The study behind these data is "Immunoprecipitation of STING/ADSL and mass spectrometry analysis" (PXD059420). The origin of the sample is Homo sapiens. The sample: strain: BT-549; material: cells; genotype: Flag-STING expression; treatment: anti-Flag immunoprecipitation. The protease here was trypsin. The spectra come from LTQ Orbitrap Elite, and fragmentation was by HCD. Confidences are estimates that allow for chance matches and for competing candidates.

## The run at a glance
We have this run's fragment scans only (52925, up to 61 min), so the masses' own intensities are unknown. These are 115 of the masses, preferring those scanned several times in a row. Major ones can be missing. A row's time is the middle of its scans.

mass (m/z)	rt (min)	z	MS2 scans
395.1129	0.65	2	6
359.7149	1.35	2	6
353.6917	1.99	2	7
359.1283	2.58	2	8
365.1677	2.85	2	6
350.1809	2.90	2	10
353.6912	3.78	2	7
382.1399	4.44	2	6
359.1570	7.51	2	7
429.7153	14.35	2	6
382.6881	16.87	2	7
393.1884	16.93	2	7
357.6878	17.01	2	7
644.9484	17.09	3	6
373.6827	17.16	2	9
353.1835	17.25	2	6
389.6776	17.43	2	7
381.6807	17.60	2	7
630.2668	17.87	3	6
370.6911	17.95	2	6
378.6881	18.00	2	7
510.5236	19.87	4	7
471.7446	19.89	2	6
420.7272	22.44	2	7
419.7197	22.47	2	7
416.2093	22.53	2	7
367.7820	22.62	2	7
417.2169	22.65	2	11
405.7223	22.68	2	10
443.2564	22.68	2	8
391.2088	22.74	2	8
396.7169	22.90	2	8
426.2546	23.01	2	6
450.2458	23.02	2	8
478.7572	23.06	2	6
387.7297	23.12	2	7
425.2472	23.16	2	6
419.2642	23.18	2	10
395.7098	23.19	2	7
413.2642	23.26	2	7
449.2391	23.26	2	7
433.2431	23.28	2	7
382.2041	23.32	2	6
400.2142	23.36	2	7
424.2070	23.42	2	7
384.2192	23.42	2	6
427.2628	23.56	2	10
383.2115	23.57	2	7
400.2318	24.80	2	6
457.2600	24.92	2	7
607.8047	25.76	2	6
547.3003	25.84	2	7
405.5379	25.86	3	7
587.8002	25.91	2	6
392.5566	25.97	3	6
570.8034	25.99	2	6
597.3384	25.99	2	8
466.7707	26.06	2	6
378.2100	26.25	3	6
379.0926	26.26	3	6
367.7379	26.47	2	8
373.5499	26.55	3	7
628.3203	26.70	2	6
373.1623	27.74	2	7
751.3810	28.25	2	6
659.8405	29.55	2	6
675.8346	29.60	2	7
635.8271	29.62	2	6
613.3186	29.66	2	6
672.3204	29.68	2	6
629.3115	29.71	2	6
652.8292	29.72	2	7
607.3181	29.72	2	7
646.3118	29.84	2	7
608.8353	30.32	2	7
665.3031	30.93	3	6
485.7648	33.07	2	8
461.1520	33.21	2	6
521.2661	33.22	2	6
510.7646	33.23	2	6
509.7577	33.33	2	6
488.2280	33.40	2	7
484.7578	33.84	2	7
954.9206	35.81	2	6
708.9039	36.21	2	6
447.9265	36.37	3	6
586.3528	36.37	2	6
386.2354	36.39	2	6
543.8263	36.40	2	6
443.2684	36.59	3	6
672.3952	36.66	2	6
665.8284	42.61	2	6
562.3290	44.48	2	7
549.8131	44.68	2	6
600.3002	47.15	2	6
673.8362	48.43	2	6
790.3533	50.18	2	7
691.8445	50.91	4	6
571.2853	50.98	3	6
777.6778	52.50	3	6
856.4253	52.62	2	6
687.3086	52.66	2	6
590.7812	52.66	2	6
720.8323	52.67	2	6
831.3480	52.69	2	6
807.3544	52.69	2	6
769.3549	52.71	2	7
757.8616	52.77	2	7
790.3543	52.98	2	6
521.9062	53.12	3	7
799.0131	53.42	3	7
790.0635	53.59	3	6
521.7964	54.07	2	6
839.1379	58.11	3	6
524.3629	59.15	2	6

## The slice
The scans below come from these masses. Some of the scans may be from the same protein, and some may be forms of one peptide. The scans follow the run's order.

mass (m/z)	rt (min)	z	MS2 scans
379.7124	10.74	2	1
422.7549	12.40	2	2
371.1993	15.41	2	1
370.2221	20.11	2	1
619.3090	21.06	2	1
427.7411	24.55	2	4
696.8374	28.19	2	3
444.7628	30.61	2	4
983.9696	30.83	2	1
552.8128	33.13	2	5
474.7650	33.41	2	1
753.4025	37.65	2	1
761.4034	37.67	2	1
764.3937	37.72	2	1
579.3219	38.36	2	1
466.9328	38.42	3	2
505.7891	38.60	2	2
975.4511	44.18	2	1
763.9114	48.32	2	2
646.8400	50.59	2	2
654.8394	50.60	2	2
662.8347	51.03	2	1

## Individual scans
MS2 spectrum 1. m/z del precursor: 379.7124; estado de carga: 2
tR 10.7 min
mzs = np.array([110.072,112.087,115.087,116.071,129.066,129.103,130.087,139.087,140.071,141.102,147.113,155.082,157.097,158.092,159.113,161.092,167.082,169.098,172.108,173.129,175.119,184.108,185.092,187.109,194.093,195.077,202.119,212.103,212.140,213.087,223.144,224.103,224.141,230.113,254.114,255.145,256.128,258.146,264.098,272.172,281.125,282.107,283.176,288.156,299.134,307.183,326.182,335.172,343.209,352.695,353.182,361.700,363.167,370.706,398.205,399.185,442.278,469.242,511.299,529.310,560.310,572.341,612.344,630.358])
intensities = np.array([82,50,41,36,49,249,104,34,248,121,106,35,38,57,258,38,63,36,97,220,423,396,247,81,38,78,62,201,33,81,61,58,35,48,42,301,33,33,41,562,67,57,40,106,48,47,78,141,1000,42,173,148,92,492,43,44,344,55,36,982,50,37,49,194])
Marked peaks:
* 343.209 = y(3)+
* 529.310 = y(5)+
* 272.172 = y(2)+
* 370.706 = prec-H2O++
* 175.119 = y(1)+
* 442.278 = y(4)+
* 255.145 = y(2)-NH3+
* 159.113 = SV-CO internal
* 212.103 = b(2)-H2O+
* 630.358 = y(6)+
* 141.102 = AP-CO internal
* 288.156 = TSV internal
* 187.109 = SV internal
* 213.087 = b(2)-NH3+
* 326.182 = y(3)-NH3+
* 202.119 = a(2)+
* 158.092 = y(1)-NH3+
* 469.242 = b(5)-H2O+
* 112.087 = imm. R-NH3
* 612.344 = y(6)-H2O+
* 230.113 = b(2)+
* 299.134 = b(3)-H2O+
* 399.185 = b(4)-NH3+
* 398.205 = b(4)-H2O+
* 511.299 = y(5)-H2O+
* 169.098 = AP internal
* 258.146 = SVA internal
Sequence: QTSVAPR
Certainty: firm
Alternatives: n/a
Source protein: Inhibitor of nuclear factor kappa-B kinase subunit epsilon (IKBKE, Q14164)

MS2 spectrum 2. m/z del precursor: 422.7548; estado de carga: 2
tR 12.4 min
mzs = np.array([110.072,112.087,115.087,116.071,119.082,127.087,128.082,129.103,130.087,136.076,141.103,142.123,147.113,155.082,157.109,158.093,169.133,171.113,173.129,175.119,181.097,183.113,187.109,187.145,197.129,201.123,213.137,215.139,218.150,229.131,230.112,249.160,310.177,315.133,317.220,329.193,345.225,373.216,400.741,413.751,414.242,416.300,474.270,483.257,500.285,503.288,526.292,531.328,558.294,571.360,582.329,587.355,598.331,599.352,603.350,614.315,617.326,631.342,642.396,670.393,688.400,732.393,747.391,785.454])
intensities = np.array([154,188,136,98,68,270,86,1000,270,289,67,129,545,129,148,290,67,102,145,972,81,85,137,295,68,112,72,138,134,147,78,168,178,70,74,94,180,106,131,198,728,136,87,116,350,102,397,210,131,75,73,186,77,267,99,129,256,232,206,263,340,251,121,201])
Marked peaks:
* 175.119 = y(1)+
* 414.242 = prec-NH3++
* 500.285 = b(4)+
* 688.400 = y(6)+
* 158.093 = y(1)-NH3+
* 599.352 = b(5)+
* 670.393 = b(6)+
* 642.396 = a(6)+
* 413.751 = prec-H2O++
* 112.087 = imm. R-NH3
* 587.355 = y(5)+
* 345.225 = y(3)+
* 157.109 = y(1)-H2O+
* 229.131 = y(2)-NH3+
* 483.257 = b(4)-NH3+
* 474.270 = y(4)+
* 571.360 = a(5)+
* 582.329 = b(5)-NH3+
Sequence: RTLEVAR
Certainty: firm
Alternatives: n/a
Source protein: Inhibitor of nuclear factor kappa-B kinase subunit epsilon (IKBKE, Q14164)

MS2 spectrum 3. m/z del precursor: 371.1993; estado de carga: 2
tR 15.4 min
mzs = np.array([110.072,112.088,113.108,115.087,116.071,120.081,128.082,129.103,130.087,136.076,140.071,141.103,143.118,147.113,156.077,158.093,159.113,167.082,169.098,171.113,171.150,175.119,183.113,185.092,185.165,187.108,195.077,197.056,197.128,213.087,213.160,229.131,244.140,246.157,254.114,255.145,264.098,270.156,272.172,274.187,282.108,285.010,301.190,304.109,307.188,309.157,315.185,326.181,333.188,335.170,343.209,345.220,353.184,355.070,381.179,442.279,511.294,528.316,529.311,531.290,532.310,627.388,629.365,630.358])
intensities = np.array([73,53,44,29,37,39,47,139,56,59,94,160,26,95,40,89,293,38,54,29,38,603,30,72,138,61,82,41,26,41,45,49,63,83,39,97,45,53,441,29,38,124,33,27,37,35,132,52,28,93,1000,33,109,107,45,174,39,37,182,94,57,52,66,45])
Compared with scan 1, this peptide measures about 17.03 Da lighter. Recurring here: scan 1's y(1)+, y(2)+, y(3)+, y(4)+, y(5)+ and y(6)+. Shifted by that mass: that scan's b(2)+ to 213.087.
Marked peaks:
* 343.209 = y(3)+
* 175.119 = y(1)+
* 272.172 = y(2)+
* 159.113 = SV-CO internal
* 529.311 = y(5)+
* 442.279 = y(4)+
* 141.103 = AP-CO internal
* 255.145 = y(2)-NH3+
* 158.093 = y(1)-NH3+
* 195.077 = b(2)-H2O+
* 185.092 = a(2)+
* 187.108 = SV internal
* 169.098 = AP internal
* 112.088 = imm. R-NH3
* 326.181 = y(3)-NH3+
* 630.358 = y(6)+
* 381.179 = b(4)-H2O+
* 213.087 = b(2)+
* 511.294 = y(5)-H2O+
* 282.108 = b(3)-H2O+
* 171.113 = VA internal
* 143.118 = VA-CO internal
Sequence: (-17.03)-QTSVAPR
Certainty: firm
Alternatives: n/a
Source protein: Inhibitor of nuclear factor kappa-B kinase subunit epsilon (IKBKE, Q14164)

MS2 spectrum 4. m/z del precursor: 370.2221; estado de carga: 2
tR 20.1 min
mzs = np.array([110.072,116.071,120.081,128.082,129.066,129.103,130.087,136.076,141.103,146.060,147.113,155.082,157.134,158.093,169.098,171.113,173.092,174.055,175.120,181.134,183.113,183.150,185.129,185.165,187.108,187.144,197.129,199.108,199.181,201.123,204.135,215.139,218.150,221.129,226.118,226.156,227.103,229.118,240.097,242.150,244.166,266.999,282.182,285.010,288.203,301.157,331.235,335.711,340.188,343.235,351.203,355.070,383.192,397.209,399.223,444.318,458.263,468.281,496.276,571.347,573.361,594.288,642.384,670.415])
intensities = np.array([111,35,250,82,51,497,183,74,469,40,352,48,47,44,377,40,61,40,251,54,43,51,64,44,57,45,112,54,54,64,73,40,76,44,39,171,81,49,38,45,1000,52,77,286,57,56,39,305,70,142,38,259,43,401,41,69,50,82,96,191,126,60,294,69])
Marked peaks:
* 244.166 = y(2)+
* 129.103 = y(1)-H2O+
* 141.103 = a(2)+
* 397.209 = b(4)+
* 169.098 = b(2)+
* 147.113 = y(1)+
* 642.384 = y(6)+
* 571.347 = y(5)+
* 130.087 = y(1)-NH3+
* 226.156 = y(2)-H2O+
* 343.235 = y(3)+
* 197.129 = VP internal
* 496.276 = b(5)+
* 468.281 = a(5)+
* 282.182 = b(3)+
* 185.129 = AL internal
* 201.123 = LD-CO internal
* 458.263 = y(4)+
* 229.118 = LD internal
* 157.134 = AL-CO internal
* 399.223 = ALDV internal
Sequence: PALDVPK
Certainty: firm
Alternatives: n/a
Source protein: Inhibitor of nuclear factor kappa-B kinase subunit epsilon (IKBKE, Q14164)

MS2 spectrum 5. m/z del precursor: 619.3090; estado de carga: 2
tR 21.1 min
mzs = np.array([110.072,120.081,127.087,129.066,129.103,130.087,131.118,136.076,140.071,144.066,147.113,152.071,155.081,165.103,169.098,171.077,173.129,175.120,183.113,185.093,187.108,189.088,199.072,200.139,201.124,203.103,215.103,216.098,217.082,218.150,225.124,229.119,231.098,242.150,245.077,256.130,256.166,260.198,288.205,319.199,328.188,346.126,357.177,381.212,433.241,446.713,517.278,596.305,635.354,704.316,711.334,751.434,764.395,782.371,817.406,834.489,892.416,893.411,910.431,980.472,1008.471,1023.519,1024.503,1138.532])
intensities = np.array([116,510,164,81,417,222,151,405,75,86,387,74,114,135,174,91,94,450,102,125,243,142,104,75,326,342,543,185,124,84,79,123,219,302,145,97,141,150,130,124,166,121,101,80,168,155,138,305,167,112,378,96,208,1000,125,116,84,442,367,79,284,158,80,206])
Marked peaks:
* 782.371 = y(7)+
* 215.103 = b(2)+
* 893.411 = y(8)-NH3+
* 129.103 = y(1)-H2O+
* 136.076 = imm. Y
* 147.113 = y(1)+
* 711.334 = y(6)+
* 910.431 = y(8)+
* 201.124 = y(2)-NH3+
* 596.305 = y(5)+
* 242.150 = LQ internal
* 187.108 = a(2)+
* 130.087 = y(1)-NH3+
* 1138.532 = y(10)+
* 216.098 = NT internal
* 433.241 = y(4)+
* 328.188 = b(3)+
* 1023.519 = y(9)+
* 446.713 = y(8)-H2O++
* 319.199 = y(3)+
* 229.119 = DL internal
* 357.177 = DLQ internal
* 892.416 = y(8)-H2O+
* 218.150 = y(2)+
* 200.139 = y(2)-H2O+
Sequence: VDLQADYNTAK
Certainty: firm
Alternatives: n/a
Source protein: Inhibitor of nuclear factor kappa-B kinase subunit epsilon (IKBKE, Q14164)

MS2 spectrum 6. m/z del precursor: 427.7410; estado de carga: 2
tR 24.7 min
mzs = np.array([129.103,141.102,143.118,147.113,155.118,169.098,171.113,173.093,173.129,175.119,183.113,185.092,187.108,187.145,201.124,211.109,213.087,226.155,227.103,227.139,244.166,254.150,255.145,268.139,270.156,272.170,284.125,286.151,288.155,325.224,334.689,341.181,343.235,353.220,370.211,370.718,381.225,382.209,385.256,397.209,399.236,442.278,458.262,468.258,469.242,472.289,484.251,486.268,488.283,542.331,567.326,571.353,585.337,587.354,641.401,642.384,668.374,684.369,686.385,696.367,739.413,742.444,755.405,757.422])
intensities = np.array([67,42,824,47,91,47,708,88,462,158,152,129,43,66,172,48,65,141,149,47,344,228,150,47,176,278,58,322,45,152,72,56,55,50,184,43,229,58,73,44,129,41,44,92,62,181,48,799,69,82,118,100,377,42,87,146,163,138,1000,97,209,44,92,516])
Compared with scan 4, this peptide measures about 115.04 Da heavier. Recurring here: that scan's y(1)+, y(2)+, y(3)+, y(4)+ and y(6)+. Moved by the same mass: scan 4's b(3)+ to 397.209 (b(4)+ here).
Marked peaks:
* 244.166 = y(2)+
* 325.224 = y(3)-H2O+
* 642.384 = y(6)+
* 226.155 = y(2)-H2O+
* 185.092 = a(2)+
* 129.103 = y(1)-H2O+
* 213.087 = b(2)+
* 284.125 = b(3)+
* 343.235 = y(3)+
* 227.139 = y(2)-NH3+
* 147.113 = y(1)+
* 458.262 = y(4)+
* 397.209 = b(4)+
Sequence: DPALDVPK
Certainty: good
Alternatives: n/a
Source protein: Inhibitor of nuclear factor kappa-B kinase subunit epsilon (IKBKE, Q14164)

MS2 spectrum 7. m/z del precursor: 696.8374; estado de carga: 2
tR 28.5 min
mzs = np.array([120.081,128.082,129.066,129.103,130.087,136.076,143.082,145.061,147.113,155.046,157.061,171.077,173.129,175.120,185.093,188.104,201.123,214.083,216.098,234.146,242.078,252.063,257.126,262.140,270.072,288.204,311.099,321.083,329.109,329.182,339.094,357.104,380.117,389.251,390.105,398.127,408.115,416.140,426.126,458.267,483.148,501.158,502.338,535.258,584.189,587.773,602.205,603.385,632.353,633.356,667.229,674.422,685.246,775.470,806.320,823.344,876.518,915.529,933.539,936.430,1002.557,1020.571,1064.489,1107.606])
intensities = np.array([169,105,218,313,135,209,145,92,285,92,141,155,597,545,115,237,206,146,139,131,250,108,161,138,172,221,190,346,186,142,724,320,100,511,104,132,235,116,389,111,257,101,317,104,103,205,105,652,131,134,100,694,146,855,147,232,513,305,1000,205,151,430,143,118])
Marked peaks:
* 173.129 = a(2)+
* 129.103 = y(1)-H2O+
* 147.113 = y(1)+
* 823.344 = y(6)+
* 201.123 = b(2)+
* 587.773 = y(9)-H2O++
* 936.430 = y(7)+
* 806.320 = y(6)-NH3+
* 1064.489 = y(8)+
* 329.182 = b(3)+
* 262.140 = y(2)+
* 130.087 = y(1)-NH3+
* 535.258 = y(4)+
Sequence: SIQQIQC(+57.02)C(+57.02)LDK
Certainty: firm
Alternatives: n/a
Source protein: Inhibitor of nuclear factor kappa-B kinase subunit epsilon (IKBKE, Q14164)

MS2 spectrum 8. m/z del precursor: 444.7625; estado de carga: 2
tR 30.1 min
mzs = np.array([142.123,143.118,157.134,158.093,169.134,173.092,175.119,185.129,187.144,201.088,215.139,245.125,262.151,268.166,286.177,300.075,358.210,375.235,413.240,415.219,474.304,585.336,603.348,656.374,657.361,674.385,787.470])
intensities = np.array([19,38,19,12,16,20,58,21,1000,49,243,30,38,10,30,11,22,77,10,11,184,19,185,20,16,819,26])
Marked peaks:
* 187.144 = a(2)+
* 674.385 = y(6)+
* 215.139 = b(2)+
* 603.348 = y(5)+
* 474.304 = y(4)+
* 375.235 = y(3)+
* 175.119 = y(1)+
* 201.088 = AE internal
* 262.151 = y(2)+
* 245.125 = y(2)-NH3+
* 286.177 = b(3)+
* 787.470 = y(7)+
* 358.210 = y(3)-NH3+
* 185.129 = LA internal
* 173.092 = AE-CO internal
* 656.374 = y(6)-H2O+
* 585.336 = y(5)-H2O+
* 157.134 = LA-CO internal
* 657.361 = y(6)-NH3+
* 158.093 = y(1)-NH3+
* 415.219 = b(4)+
* 413.240 = LAEV internal
* 268.166 = b(3)-H2O+
Sequence: TLAEVLSR
Certainty: firm
Alternatives: n/a
Source protein: Inhibitor of nuclear factor kappa-B kinase subunit epsilon (IKBKE, Q14164)

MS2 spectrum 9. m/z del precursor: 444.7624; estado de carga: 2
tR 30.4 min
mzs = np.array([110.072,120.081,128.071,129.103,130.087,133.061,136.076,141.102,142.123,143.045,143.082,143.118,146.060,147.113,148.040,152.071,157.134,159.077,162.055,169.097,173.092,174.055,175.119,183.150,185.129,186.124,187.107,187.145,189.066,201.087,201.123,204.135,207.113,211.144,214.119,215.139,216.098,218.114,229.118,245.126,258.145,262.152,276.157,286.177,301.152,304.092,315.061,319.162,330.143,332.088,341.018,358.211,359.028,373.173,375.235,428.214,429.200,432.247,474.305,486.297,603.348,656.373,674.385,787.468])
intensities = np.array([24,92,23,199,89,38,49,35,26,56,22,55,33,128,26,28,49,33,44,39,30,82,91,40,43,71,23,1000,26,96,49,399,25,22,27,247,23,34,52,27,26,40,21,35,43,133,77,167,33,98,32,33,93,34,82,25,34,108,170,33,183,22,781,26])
The same precursor as scan 8 and at about the same time. The peaks in common include that scan's b(3)+, y(1)+, y(2)+, y(3)+, y(4)+, y(5)+, y(6)+ and y(7)+.
Marked peaks:
* 187.145 = a(2)+
* 674.385 = y(6)+
* 215.139 = b(2)+
* 603.348 = y(5)+
* 474.305 = y(4)+
* 201.087 = AE internal
* 175.119 = y(1)+
* 375.235 = y(3)+
* 229.118 = EV internal
* 157.134 = LA-CO internal
* 201.123 = LS internal
* 185.129 = LA internal
* 262.152 = y(2)+
* 286.177 = b(3)+
* 358.211 = y(3)-NH3+
* 173.092 = AE-CO internal
* 245.126 = y(2)-NH3+
* 787.468 = y(7)+
* 656.373 = y(6)-H2O+
Sequence: TLAEVLSR
Certainty: firm
Alternatives: n/a
Source protein: Inhibitor of nuclear factor kappa-B kinase subunit epsilon (IKBKE, Q14164)

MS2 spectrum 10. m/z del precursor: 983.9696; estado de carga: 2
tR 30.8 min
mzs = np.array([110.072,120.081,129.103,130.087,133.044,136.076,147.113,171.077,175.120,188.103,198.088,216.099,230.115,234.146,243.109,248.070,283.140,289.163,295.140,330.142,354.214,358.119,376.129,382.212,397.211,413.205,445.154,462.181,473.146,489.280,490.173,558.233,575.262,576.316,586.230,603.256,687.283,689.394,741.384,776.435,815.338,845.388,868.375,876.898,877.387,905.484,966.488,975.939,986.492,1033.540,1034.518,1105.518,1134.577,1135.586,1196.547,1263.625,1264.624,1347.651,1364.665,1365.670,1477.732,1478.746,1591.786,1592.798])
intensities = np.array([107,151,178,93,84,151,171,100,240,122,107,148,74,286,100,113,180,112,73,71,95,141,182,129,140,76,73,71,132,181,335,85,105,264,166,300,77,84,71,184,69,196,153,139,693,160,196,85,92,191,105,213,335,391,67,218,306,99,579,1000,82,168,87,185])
Marked peaks:
* 1364.665 = y(12)+
* 1135.586 = y(10)+ 13C
* 1134.577 = y(10)+
* 490.173 = b(4)+
* 1264.624 = y(11)+ 13C
* 603.256 = b(5)+
* 576.316 = y(5)+
* 175.120 = y(1)+
* 1263.625 = y(11)+
* 1033.540 = y(9)+
* 776.435 = y(7)+
* 376.129 = b(3)+
* 489.280 = y(4)+
* 586.230 = b(5)-NH3+
* 905.484 = y(8)+
* 358.119 = b(3)-H2O+
* 473.146 = b(4)-NH3+
* 248.070 = b(2)+
* 289.163 = y(2)+
* 575.262 = a(5)+
* 1347.651 = y(12)-NH3+
* 1591.786 = y(14)+
* 133.044 = a(1)+
* 689.394 = y(6)+
* 1477.732 = y(13)+
* 687.283 = b(6)-NH3+
* 330.142 = SQN internal
* 462.181 = a(4)+
* 815.338 = b(7)-H2O+
Sequence: C(+57.02)SQNITETQESLSSLNR
Certainty: firm
Alternatives: n/a
Source protein: Inhibitor of nuclear factor kappa-B kinase subunit epsilon (IKBKE, Q14164)

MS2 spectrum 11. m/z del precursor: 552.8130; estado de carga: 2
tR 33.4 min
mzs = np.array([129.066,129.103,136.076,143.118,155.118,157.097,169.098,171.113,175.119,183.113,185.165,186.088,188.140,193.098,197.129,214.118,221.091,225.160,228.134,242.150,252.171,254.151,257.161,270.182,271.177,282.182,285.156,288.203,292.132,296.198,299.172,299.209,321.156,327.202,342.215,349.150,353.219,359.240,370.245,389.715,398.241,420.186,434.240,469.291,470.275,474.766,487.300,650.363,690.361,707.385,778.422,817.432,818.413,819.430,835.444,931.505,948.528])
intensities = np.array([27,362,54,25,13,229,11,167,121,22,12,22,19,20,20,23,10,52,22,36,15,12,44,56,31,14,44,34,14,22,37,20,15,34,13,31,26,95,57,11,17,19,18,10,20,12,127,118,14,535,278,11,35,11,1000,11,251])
Marked peaks:
* 835.444 = y(8)+
* 707.385 = y(6)+
* 129.103 = a(2)+
* 778.422 = y(7)+
* 948.528 = y(9)+
* 157.097 = b(2)+
* 171.113 = LG internal
* 487.300 = y(4)+
* 175.119 = y(1)+
* 650.363 = y(5)+
* 359.240 = y(3)+
* 370.245 = a(5)+
* 270.182 = b(3)+
* 136.076 = imm. Y
* 299.172 = LGAG internal
* 242.150 = LGA internal
* 818.413 = y(8)-NH3+
* 327.202 = b(4)+
* 288.203 = y(2)+
* 271.177 = y(2)-NH3+
* 349.150 = GYQ internal
* 129.066 = GA internal
* 143.118 = LG-CO internal
* 186.088 = GAG internal
* 470.275 = y(4)-NH3+
* 299.209 = a(4)+
* 193.098 = GY-CO internal
* 420.186 = AGYQ internal
* 398.241 = b(5)+
* 252.171 = b(3)-H2O+
* 292.132 = YQ internal
* 690.361 = y(6)-NH3+
* 342.215 = y(3)-NH3+
* 474.766 = y(9)++
* 389.715 = y(7)++
* 931.505 = y(9)-NH3+
* 221.091 = GY internal
* 469.291 = y(4)-H2O+
Sequence: GVLGAGYQALR
Certainty: firm
Alternatives: n/a
Source protein: Inhibitor of nuclear factor kappa-B kinase subunit epsilon (IKBKE, Q14164)

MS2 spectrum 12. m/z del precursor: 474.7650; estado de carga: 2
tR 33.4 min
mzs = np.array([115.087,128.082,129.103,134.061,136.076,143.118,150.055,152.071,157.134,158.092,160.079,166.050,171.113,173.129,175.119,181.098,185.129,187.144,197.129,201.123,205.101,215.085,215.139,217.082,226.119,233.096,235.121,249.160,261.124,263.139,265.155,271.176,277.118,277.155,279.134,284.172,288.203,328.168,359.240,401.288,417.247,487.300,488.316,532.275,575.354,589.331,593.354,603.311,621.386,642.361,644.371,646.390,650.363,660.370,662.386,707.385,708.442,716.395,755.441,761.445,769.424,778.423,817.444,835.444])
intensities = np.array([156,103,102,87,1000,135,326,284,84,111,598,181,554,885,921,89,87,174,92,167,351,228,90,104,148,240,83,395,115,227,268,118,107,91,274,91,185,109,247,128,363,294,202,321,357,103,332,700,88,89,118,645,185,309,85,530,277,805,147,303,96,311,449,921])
Compared with scan 11, the neutral mass is about 156.10 Da lighter. The peaks in common include scan 11's y(1)+, y(2)+, y(3)+, y(4)+, y(5)+, y(6)+, y(7)+ and y(8)+.
Marked peaks:
* 136.076 = imm. Y
* 835.444 = y(8)+
* 175.119 = y(1)+
* 171.113 = b(2)+
* 707.385 = y(6)+
* 778.423 = y(7)+
* 487.300 = y(4)+
* 359.240 = y(3)+
* 288.203 = y(2)+
* 650.363 = y(5)+
* 143.118 = a(2)+
* 271.176 = y(2)-NH3+
* 158.092 = y(1)-NH3+
Sequence: LGAGYQALR
Certainty: good
Alternatives: n/a
Source protein: Inhibitor of nuclear factor kappa-B kinase subunit epsilon (IKBKE, Q14164)

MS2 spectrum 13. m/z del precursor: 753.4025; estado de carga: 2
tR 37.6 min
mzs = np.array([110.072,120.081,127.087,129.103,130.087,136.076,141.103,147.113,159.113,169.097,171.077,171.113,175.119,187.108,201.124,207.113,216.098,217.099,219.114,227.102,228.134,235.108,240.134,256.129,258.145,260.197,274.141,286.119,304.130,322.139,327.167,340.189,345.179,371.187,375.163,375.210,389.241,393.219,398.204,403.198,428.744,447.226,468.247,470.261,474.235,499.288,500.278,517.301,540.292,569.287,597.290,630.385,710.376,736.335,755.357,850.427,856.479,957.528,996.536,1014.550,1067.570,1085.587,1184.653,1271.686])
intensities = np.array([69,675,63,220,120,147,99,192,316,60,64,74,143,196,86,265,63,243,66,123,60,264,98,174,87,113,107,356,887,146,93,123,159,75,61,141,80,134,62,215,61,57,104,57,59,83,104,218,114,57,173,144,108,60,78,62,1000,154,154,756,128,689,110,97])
Marked peaks:
* 856.479 = y(7)+
* 304.130 = b(3)-H2O+
* 1014.550 = y(9)+
* 1085.587 = y(10)+
* 120.081 = imm. F
* 159.113 = SV-CO internal
* 207.113 = a(2)+
* 235.108 = b(2)+
* 217.099 = b(2)-H2O+
* 129.103 = y(1)-H2O+
* 517.301 = y(4)+
* 403.198 = b(4)-H2O+
* 187.108 = SV internal
* 147.113 = y(1)+
* 256.129 = GTP internal
* 597.290 = PEIQE internal
* 345.179 = SSVA internal
* 996.536 = y(9)-H2O+
* 957.528 = y(8)+
* 322.139 = b(3)+
* 630.385 = y(5)+
* 1067.570 = y(10)-H2O+
* 227.102 = PE internal
* 340.189 = PEI internal
* 130.087 = y(1)-NH3+
* 260.197 = y(2)+
* 1184.653 = y(11)+
* 710.376 = PEIQEL internal
* 274.141 = SSV internal
* 500.278 = y(4)-NH3+
* 468.247 = PEIQ internal
* 240.134 = SVA-H2O internal
* 1271.686 = y(12)+
* 327.167 = AGTP internal
* 258.145 = SVA internal
* 499.288 = y(4)-H2O+
* 389.241 = y(3)+
* 171.113 = VA internal
* 428.744 = y(7)++
* 228.134 = VAG internal
* 169.097 = SV-H2O internal
* 474.235 = b(5)-H2O+
* 470.261 = y(8)-H2O++
Sequence: FSSVAGTPEIQELK
Certainty: firm
Alternatives: n/a
Source protein: Inhibitor of nuclear factor kappa-B kinase subunit epsilon (IKBKE, Q14164)

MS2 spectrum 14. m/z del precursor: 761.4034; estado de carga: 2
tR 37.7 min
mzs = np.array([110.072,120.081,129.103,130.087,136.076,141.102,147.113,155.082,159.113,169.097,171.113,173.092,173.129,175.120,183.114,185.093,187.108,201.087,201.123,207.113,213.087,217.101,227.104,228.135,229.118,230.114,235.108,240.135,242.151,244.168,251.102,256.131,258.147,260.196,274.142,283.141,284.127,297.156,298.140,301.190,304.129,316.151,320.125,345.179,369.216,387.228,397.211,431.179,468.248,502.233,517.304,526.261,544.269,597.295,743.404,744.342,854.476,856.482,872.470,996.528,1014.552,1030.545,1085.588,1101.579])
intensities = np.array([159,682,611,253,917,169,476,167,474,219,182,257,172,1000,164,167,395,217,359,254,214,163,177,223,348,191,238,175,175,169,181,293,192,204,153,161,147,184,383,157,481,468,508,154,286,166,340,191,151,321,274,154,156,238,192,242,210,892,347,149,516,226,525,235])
Marked peaks: no ion series assigned
Sequence: none found

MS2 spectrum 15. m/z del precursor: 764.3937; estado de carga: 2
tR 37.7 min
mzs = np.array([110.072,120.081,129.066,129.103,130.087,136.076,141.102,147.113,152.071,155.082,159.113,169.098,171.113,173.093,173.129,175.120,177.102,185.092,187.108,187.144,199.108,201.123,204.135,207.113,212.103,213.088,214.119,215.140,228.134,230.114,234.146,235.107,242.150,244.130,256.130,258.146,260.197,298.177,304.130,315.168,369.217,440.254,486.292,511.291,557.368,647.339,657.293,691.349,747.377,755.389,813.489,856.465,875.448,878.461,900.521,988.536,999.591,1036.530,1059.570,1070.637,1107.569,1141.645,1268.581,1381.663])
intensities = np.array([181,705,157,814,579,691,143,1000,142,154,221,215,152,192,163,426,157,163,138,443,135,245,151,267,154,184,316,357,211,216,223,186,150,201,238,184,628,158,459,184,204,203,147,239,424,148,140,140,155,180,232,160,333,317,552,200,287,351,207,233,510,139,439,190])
Relative to scan 13, this peptide measures about 21.98 Da heavier. Shared peaks include that scan's b(2)+, y(1)+ and y(2)+. Moved by the same mass: scan 13's y(7)+ to 878.461, y(9)+ to 1036.530, y(10)+ to 1107.569.
Marked peaks:
* 147.113 = y(1)+
* 129.103 = y(1)-H2O+
* 120.081 = imm. F
* 260.197 = y(2)+
* 130.087 = y(1)-NH3+
* 1107.569 = y(10)+
* 304.130 = b(3)-H2O+
* 1268.581 = b(12)+
* 1036.530 = y(9)+
* 878.461 = y(7)+
* 207.113 = a(2)+
* 256.130 = GTP internal
* 230.114 = AGT internal
* 228.134 = VAG internal
* 1381.663 = b(13)+
* 235.107 = b(2)+
* 315.168 = SVAG internal
* 258.146 = SVA internal
* 755.389 = prec-H2O++
* 212.103 = AGT-H2O internal
* 647.339 = y(12)++
Sequence: FSSVAGTPEIQELK and a sodium ion in place of a proton (+21.982 Da), position not fixed by the fragments
Certainty: good
Alternatives: n/a
Source protein: Inhibitor of nuclear factor kappa-B kinase subunit epsilon (IKBKE, Q14164)

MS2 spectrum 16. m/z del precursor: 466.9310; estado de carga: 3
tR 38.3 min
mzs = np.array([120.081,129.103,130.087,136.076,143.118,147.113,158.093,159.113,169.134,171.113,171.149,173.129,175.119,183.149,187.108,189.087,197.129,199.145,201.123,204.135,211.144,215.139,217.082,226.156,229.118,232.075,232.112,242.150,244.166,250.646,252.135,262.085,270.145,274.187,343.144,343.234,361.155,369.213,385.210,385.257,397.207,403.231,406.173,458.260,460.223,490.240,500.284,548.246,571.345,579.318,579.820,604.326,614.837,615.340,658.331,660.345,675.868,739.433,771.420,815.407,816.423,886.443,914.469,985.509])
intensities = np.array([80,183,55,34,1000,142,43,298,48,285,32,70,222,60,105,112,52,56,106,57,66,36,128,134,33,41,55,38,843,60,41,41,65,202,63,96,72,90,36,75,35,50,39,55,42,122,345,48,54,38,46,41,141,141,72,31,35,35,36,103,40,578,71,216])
Compared with scan 6, the neutral mass is about 544.30 Da heavier. The peaks in common include that scan's y(1)+, y(2)+, y(3)+ and y(4)+.
Marked peaks:
* 143.118 = a(2)+
* 244.166 = y(2)+
* 171.113 = b(2)+
* 129.103 = y(1)-H2O+
* 147.113 = y(1)+
* 615.340 = y(11)++ 13C
* 614.837 = y(11)++
* 226.156 = y(2)-H2O+
* 490.240 = AFRD internal
* 343.234 = y(3)+
* 120.081 = imm. F
* 458.260 = y(4)+
* 130.087 = y(1)-NH3+
* 571.345 = y(5)+
* 579.820 = y(10)++ 13C
* 579.318 = y(10)++
* 242.150 = b(3)+
* 397.207 = DPAL internal
* 739.433 = y(7)+
* 660.345 = b(6)+
Sequence: GLAFRDPALDVPK
Certainty: firm
Alternatives: n/a
Source protein: Inhibitor of nuclear factor kappa-B kinase subunit epsilon (IKBKE, Q14164)

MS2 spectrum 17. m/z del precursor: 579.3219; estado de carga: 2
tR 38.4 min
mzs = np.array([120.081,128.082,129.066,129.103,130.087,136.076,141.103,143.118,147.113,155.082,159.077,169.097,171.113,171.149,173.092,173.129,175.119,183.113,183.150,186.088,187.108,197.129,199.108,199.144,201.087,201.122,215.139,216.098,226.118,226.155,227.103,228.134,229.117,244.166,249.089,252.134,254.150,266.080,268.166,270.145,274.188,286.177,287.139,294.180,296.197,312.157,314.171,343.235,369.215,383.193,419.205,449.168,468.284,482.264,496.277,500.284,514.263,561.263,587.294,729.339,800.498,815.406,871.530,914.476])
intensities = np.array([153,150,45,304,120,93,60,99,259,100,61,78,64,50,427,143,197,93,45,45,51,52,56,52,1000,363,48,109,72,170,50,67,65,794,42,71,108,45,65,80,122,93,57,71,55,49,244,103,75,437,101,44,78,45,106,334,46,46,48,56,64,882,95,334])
Against scan 16, this peptide measures about 241.14 Da lighter. Recurring here: scan 16's y(1)+, y(2)+ and y(3)+. Moved by the same mass: scan 16's b(6)+ to 419.205 (b(3)+ here).
Marked peaks:
* 815.406 = b(7)+
* 244.166 = y(2)+
* 914.476 = b(8)+
* 129.103 = y(1)-H2O+
* 147.113 = y(1)+
* 226.155 = y(2)-H2O+
* 120.081 = imm. F
* 130.087 = y(1)-NH3+
* 496.277 = PALDV internal
* 343.235 = y(3)+
* 419.205 = b(3)+
* 286.177 = y(5)++
* 312.157 = DVP internal
* 587.294 = b(5)+
Sequence: FRDPALDVPK
Certainty: firm
Alternatives: n/a
Source protein: Inhibitor of nuclear factor kappa-B kinase subunit epsilon (IKBKE, Q14164)

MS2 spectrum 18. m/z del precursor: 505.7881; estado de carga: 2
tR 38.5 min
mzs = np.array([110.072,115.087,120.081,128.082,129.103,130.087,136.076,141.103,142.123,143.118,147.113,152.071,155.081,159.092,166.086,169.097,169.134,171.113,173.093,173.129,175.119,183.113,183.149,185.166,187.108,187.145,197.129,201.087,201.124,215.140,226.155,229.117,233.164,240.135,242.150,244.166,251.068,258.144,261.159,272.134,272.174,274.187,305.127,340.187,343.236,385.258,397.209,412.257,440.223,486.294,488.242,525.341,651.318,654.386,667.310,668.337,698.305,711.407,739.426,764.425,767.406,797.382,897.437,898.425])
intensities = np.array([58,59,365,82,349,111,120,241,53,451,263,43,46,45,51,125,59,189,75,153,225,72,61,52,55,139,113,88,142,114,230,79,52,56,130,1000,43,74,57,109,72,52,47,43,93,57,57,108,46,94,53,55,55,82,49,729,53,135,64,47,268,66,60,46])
Against scan 17, this peptide measures about 147.07 Da lighter. Shared peaks include that scan's y(1)+, y(2)+ and y(3)+. Shifted by that mass: that scan's b(3)+ to 272.134 (b(2)+ here), b(5)+ to 440.223 (b(4)+ here), b(7)+ to 668.337 (b(6)+ here), b(8)+ to 767.406 (b(7)+ here).
Marked peaks:
* 244.166 = y(2)+
* 668.337 = b(6)+
* 129.103 = y(1)-H2O+
* 767.406 = b(7)+
* 147.113 = y(1)+
* 226.155 = y(2)-H2O+
* 130.087 = y(1)-NH3+
* 272.134 = b(2)+
* 343.236 = y(3)+
* 739.426 = y(7)+
* 397.209 = DPAL internal
* 651.318 = b(6)-NH3+
* 440.223 = b(4)+
Sequence: RDPALDVPK
Certainty: firm
Alternatives: n/a
Source protein: Inhibitor of nuclear factor kappa-B kinase subunit epsilon (IKBKE, Q14164)

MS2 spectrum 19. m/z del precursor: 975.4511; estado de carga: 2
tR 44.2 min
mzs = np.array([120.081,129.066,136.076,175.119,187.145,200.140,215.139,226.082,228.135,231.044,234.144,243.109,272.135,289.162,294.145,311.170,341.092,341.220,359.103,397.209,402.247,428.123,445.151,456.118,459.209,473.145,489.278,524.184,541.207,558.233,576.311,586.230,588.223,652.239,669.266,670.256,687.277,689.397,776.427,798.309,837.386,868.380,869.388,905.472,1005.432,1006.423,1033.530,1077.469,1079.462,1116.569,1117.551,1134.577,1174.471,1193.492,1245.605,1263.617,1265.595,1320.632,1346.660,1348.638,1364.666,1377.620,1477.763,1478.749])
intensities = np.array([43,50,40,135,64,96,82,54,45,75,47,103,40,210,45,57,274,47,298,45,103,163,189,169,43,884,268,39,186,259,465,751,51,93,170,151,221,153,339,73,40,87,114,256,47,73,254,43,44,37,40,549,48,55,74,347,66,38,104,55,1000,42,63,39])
Compared with scan 10, the neutral mass is about 17.04 Da lighter. Recurring here: that scan's y(6)+, y(7)+, y(8)+, y(9)+, y(10)+, y(11)+, y(12)+ and y(13)+. Shifted by that mass: that scan's b(4)+ to 473.145, b(5)+ to 586.230.
Marked peaks:
* 1364.666 = y(12)+
* 473.145 = b(4)+
* 586.230 = b(5)+
* 1134.577 = y(10)+
* 576.311 = y(5)+
* 1263.617 = y(11)+
* 776.427 = y(7)+
* 359.103 = b(3)+
* 341.092 = b(3)-H2O+
* 489.278 = y(4)+
* 558.233 = a(5)+
* 905.472 = y(8)+
* 1033.530 = y(9)+
* 687.277 = b(6)+
* 289.162 = y(2)+
* 445.151 = a(4)+
* 669.266 = b(6)-H2O+
* 456.118 = b(4)-NH3+
* 689.397 = y(6)+
* 670.256 = b(6)-NH3+
* 175.119 = y(1)+
* 1346.660 = y(12)-H2O+
* 402.247 = y(3)+
* 243.109 = QN internal
* 200.140 = NI-CO internal
* 215.139 = IT internal
* 231.044 = b(2)+
* 1245.605 = y(11)-H2O+
* 798.309 = b(7)-H2O+
* 187.145 = IT-CO internal
* 1477.763 = y(13)+
* 1174.471 = b(10)+
* 228.135 = NI internal
* 272.135 = y(2)-NH3+
* 1117.551 = y(10)-NH3+
* 1116.569 = y(10)-H2O+
Sequence: C(+39.99)SQNITETQESLSSLNR
Certainty: fair
Alternatives: n/a
Source protein: Inhibitor of nuclear factor kappa-B kinase subunit epsilon (IKBKE, Q14164), if the peptide is right

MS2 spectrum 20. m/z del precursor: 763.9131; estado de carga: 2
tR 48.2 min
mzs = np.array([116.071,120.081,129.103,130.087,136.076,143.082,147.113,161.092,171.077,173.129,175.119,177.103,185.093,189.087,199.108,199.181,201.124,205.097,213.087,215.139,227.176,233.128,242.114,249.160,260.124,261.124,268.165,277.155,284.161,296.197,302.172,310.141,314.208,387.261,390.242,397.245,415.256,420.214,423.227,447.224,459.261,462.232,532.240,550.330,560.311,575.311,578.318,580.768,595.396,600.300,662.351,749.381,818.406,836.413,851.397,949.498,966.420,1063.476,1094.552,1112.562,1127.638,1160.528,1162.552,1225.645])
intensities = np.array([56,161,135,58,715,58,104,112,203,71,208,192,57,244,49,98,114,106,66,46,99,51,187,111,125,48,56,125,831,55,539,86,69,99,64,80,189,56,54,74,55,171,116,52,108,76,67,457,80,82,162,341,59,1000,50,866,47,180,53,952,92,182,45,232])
Marked peaks:
* 836.413 = y(8)+
* 1112.562 = y(10)+
* 949.498 = y(9)+
* 284.161 = b(3)-H2O+
* 136.076 = imm. Y
* 302.172 = b(3)+
* 749.381 = y(7)+
* 189.087 = b(2)+
* 1225.645 = y(11)+
* 175.119 = y(1)+
* 171.077 = b(2)-H2O+
* 415.256 = b(4)+
* 462.232 = y(4)+
* 662.351 = y(6)+
* 277.155 = LY internal
* 201.124 = SL internal
* 161.092 = a(2)+
* 249.160 = LY-CO internal
* 560.311 = b(5)-H2O+
* 387.261 = a(4)+
* 227.176 = LL internal
* 199.181 = LL-CO internal
* 397.245 = b(4)-H2O+
* 575.311 = y(5)+
* 173.129 = SL-CO internal
* 314.208 = SLL internal
* 578.318 = b(5)+
* 390.242 = LLY internal
* 818.406 = y(8)-H2O+
* 296.197 = SLL-H2O internal
* 1094.552 = y(10)-H2O+
Sequence: TSLLYLSSSLGTER
Certainty: firm
Alternatives: n/a
Source protein: Inhibitor of nuclear factor kappa-B kinase subunit epsilon (IKBKE, Q14164)

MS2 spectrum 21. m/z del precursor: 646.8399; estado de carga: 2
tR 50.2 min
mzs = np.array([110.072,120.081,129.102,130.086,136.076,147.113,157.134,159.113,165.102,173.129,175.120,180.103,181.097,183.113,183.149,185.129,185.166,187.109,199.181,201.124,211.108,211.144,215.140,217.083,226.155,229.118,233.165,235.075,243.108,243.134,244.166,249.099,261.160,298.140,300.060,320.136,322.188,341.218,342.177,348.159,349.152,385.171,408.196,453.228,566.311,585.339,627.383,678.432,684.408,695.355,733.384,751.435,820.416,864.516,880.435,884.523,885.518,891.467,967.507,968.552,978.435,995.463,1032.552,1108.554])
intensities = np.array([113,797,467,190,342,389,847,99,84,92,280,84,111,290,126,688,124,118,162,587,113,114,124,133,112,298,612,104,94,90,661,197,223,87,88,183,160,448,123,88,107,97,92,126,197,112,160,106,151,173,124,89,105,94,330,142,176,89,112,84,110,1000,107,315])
Marked peaks:
* 995.463 = y(8)+
* 157.134 = a(2)+
* 120.081 = imm. F
* 185.129 = b(2)+
* 880.435 = y(7)+
* 1108.554 = y(9)+
* 175.120 = y(1)+
* 566.311 = y(4)+
* 695.355 = y(5)+
* 322.188 = y(2)+
* 453.228 = y(3)+
* 978.435 = y(8)-NH3+
Sequence: ALLDGQELMFR
Certainty: firm
Alternatives: n/a
Source protein: Inhibitor of nuclear factor kappa-B kinase subunit epsilon (IKBKE, Q14164)

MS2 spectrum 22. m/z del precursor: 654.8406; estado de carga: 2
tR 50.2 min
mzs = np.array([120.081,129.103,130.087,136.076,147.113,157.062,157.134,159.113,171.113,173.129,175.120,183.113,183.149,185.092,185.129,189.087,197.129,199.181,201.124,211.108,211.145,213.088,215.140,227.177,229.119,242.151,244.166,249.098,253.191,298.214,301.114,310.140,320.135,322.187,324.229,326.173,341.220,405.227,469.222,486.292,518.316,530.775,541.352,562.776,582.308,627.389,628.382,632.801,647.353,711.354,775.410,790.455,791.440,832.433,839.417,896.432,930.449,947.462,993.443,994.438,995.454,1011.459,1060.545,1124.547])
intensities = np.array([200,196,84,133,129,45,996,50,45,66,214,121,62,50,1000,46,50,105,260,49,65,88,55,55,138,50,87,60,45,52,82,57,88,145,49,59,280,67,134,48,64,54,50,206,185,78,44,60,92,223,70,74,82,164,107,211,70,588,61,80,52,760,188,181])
Compared with scan 21, the neutral mass is about 16.00 Da heavier. The peaks in common include that scan's b(2)+, y(1)+ and y(2)+. Shifted by that mass: that scan's y(3)+ to 469.222, y(4)+ to 582.308, y(5)+ to 711.354, y(7)+ to 896.432, y(8)+ to 1011.459.
Marked peaks:
* 185.129 = b(2)+
* 157.134 = a(2)+
* 1011.459 = y(8)+
* 947.462 = y(8)-CH4SO+
* 201.124 = LD-CO internal
* 711.354 = y(5)+
* 175.120 = y(1)+
* 896.432 = y(7)+
* 562.776 = y(9)++
* 120.081 = imm. F
* 1060.545 = y(9)-CH4SO+
* 582.308 = y(4)+
* 1124.547 = y(9)+
* 832.433 = y(7)-CH4SO+
* 322.187 = y(2)+
* 229.119 = LD internal
* 469.222 = y(3)+
* 839.417 = y(6)+
* 199.181 = LL-CO internal
* 647.353 = y(5)-CH4SO+
* 301.114 = DGQ internal
* 994.438 = y(8)-NH3+
* 775.410 = y(6)-CH4SO+
* 405.227 = y(3)-CH4SO+
* 993.443 = y(8)-H2O+
* 227.177 = LL internal
* 530.775 = y(9)-CH4SO++
* 298.214 = b(3)+
Sequence: ALLDGQELM(+15.99)FR
Certainty: firm
Alternatives: n/a
Source protein: Inhibitor of nuclear factor kappa-B kinase subunit epsilon (IKBKE, Q14164)

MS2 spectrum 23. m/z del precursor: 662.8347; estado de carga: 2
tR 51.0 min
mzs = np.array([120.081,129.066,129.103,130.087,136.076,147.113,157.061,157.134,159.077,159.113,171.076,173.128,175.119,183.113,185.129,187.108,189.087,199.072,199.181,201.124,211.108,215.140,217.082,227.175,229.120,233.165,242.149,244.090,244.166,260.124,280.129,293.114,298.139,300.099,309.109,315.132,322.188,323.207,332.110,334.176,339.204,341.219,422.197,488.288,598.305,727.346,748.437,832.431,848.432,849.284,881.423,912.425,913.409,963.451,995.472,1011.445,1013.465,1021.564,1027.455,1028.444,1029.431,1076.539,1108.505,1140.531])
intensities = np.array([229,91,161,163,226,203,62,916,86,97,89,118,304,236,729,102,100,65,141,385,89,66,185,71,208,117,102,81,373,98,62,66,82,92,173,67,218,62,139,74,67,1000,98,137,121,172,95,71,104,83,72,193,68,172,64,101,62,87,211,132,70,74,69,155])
Compared with scan 21, the neutral mass is about 31.99 Da heavier. The peaks in common include scan 21's b(2)+, y(1)+ and y(2)+. Shifted by that mass: that scan's y(4)+ to 598.305, y(5)+ to 727.346, y(7)+ to 912.425, y(8)+ to 1027.455, y(9)+ to 1140.531.
Marked peaks:
* 157.134 = a(2)+
* 185.129 = b(2)+
* 175.119 = y(1)+
* 120.081 = imm. F
* 322.188 = y(2)+
* 1027.455 = y(8)+
* 912.425 = y(7)+
* 727.346 = y(5)+
* 1140.531 = y(9)+
* 598.305 = y(4)+
* 315.132 = GQE internal
Sequence: ALLDGQELM(+31.99)FR
Certainty: good
Alternatives: n/a
Source protein: Inhibitor of nuclear factor kappa-B kinase subunit epsilon (IKBKE, Q14164)

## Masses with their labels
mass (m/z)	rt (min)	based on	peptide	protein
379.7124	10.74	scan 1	QTSVAPR	IKBKE
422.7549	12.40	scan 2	RTLEVAR	IKBKE
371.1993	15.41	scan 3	(-17.03)-QTSVAPR	IKBKE
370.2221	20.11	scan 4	PALDVPK	IKBKE
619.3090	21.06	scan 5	VDLQADYNTAK	IKBKE
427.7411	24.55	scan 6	DPALDVPK	IKBKE
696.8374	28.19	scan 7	SIQQIQC(+57.02)C(+57.02)LDK	IKBKE
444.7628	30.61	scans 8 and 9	TLAEVLSR	IKBKE
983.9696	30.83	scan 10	C(+57.02)SQNITETQESLSSLNR	IKBKE
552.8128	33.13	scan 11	GVLGAGYQALR	IKBKE
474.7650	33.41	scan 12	LGAGYQALR	IKBKE
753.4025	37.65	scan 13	FSSVAGTPEIQELK	IKBKE
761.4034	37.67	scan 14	unassigned	-
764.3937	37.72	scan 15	FSSVAGTPEIQELK plus a sodium ion in place of a proton (+21.982 Da), site not determined	IKBKE
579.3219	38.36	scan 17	FRDPALDVPK	IKBKE
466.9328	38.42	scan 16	GLAFRDPALDVPK	IKBKE
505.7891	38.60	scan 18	RDPALDVPK	IKBKE
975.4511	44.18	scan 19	C(+39.99)SQNITETQESLSSLNR (uncertain)	IKBKE, if the peptide is right
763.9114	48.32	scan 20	TSLLYLSSSLGTER	IKBKE
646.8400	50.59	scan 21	ALLDGQELMFR	IKBKE
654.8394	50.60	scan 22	ALLDGQELM(+15.99)FR	IKBKE
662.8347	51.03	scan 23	ALLDGQELM(+31.99)FR	IKBKE

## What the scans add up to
- Scans 1, 2, 3, 4, 5, 6, 7, 8, 9, 10, 11, 12, 13, 15, 16, 17, 18, 20, 21, 22 and 23: 16 peptides of Inhibitor of nuclear factor kappa-B kinase subunit epsilon (IKBKE, Q14164). These scans cover residues 342-348, 389-401, 406-427, 431-441, 456-490, 501-525 and 539-549 of its 716 residues. Scan 19 may belong here too.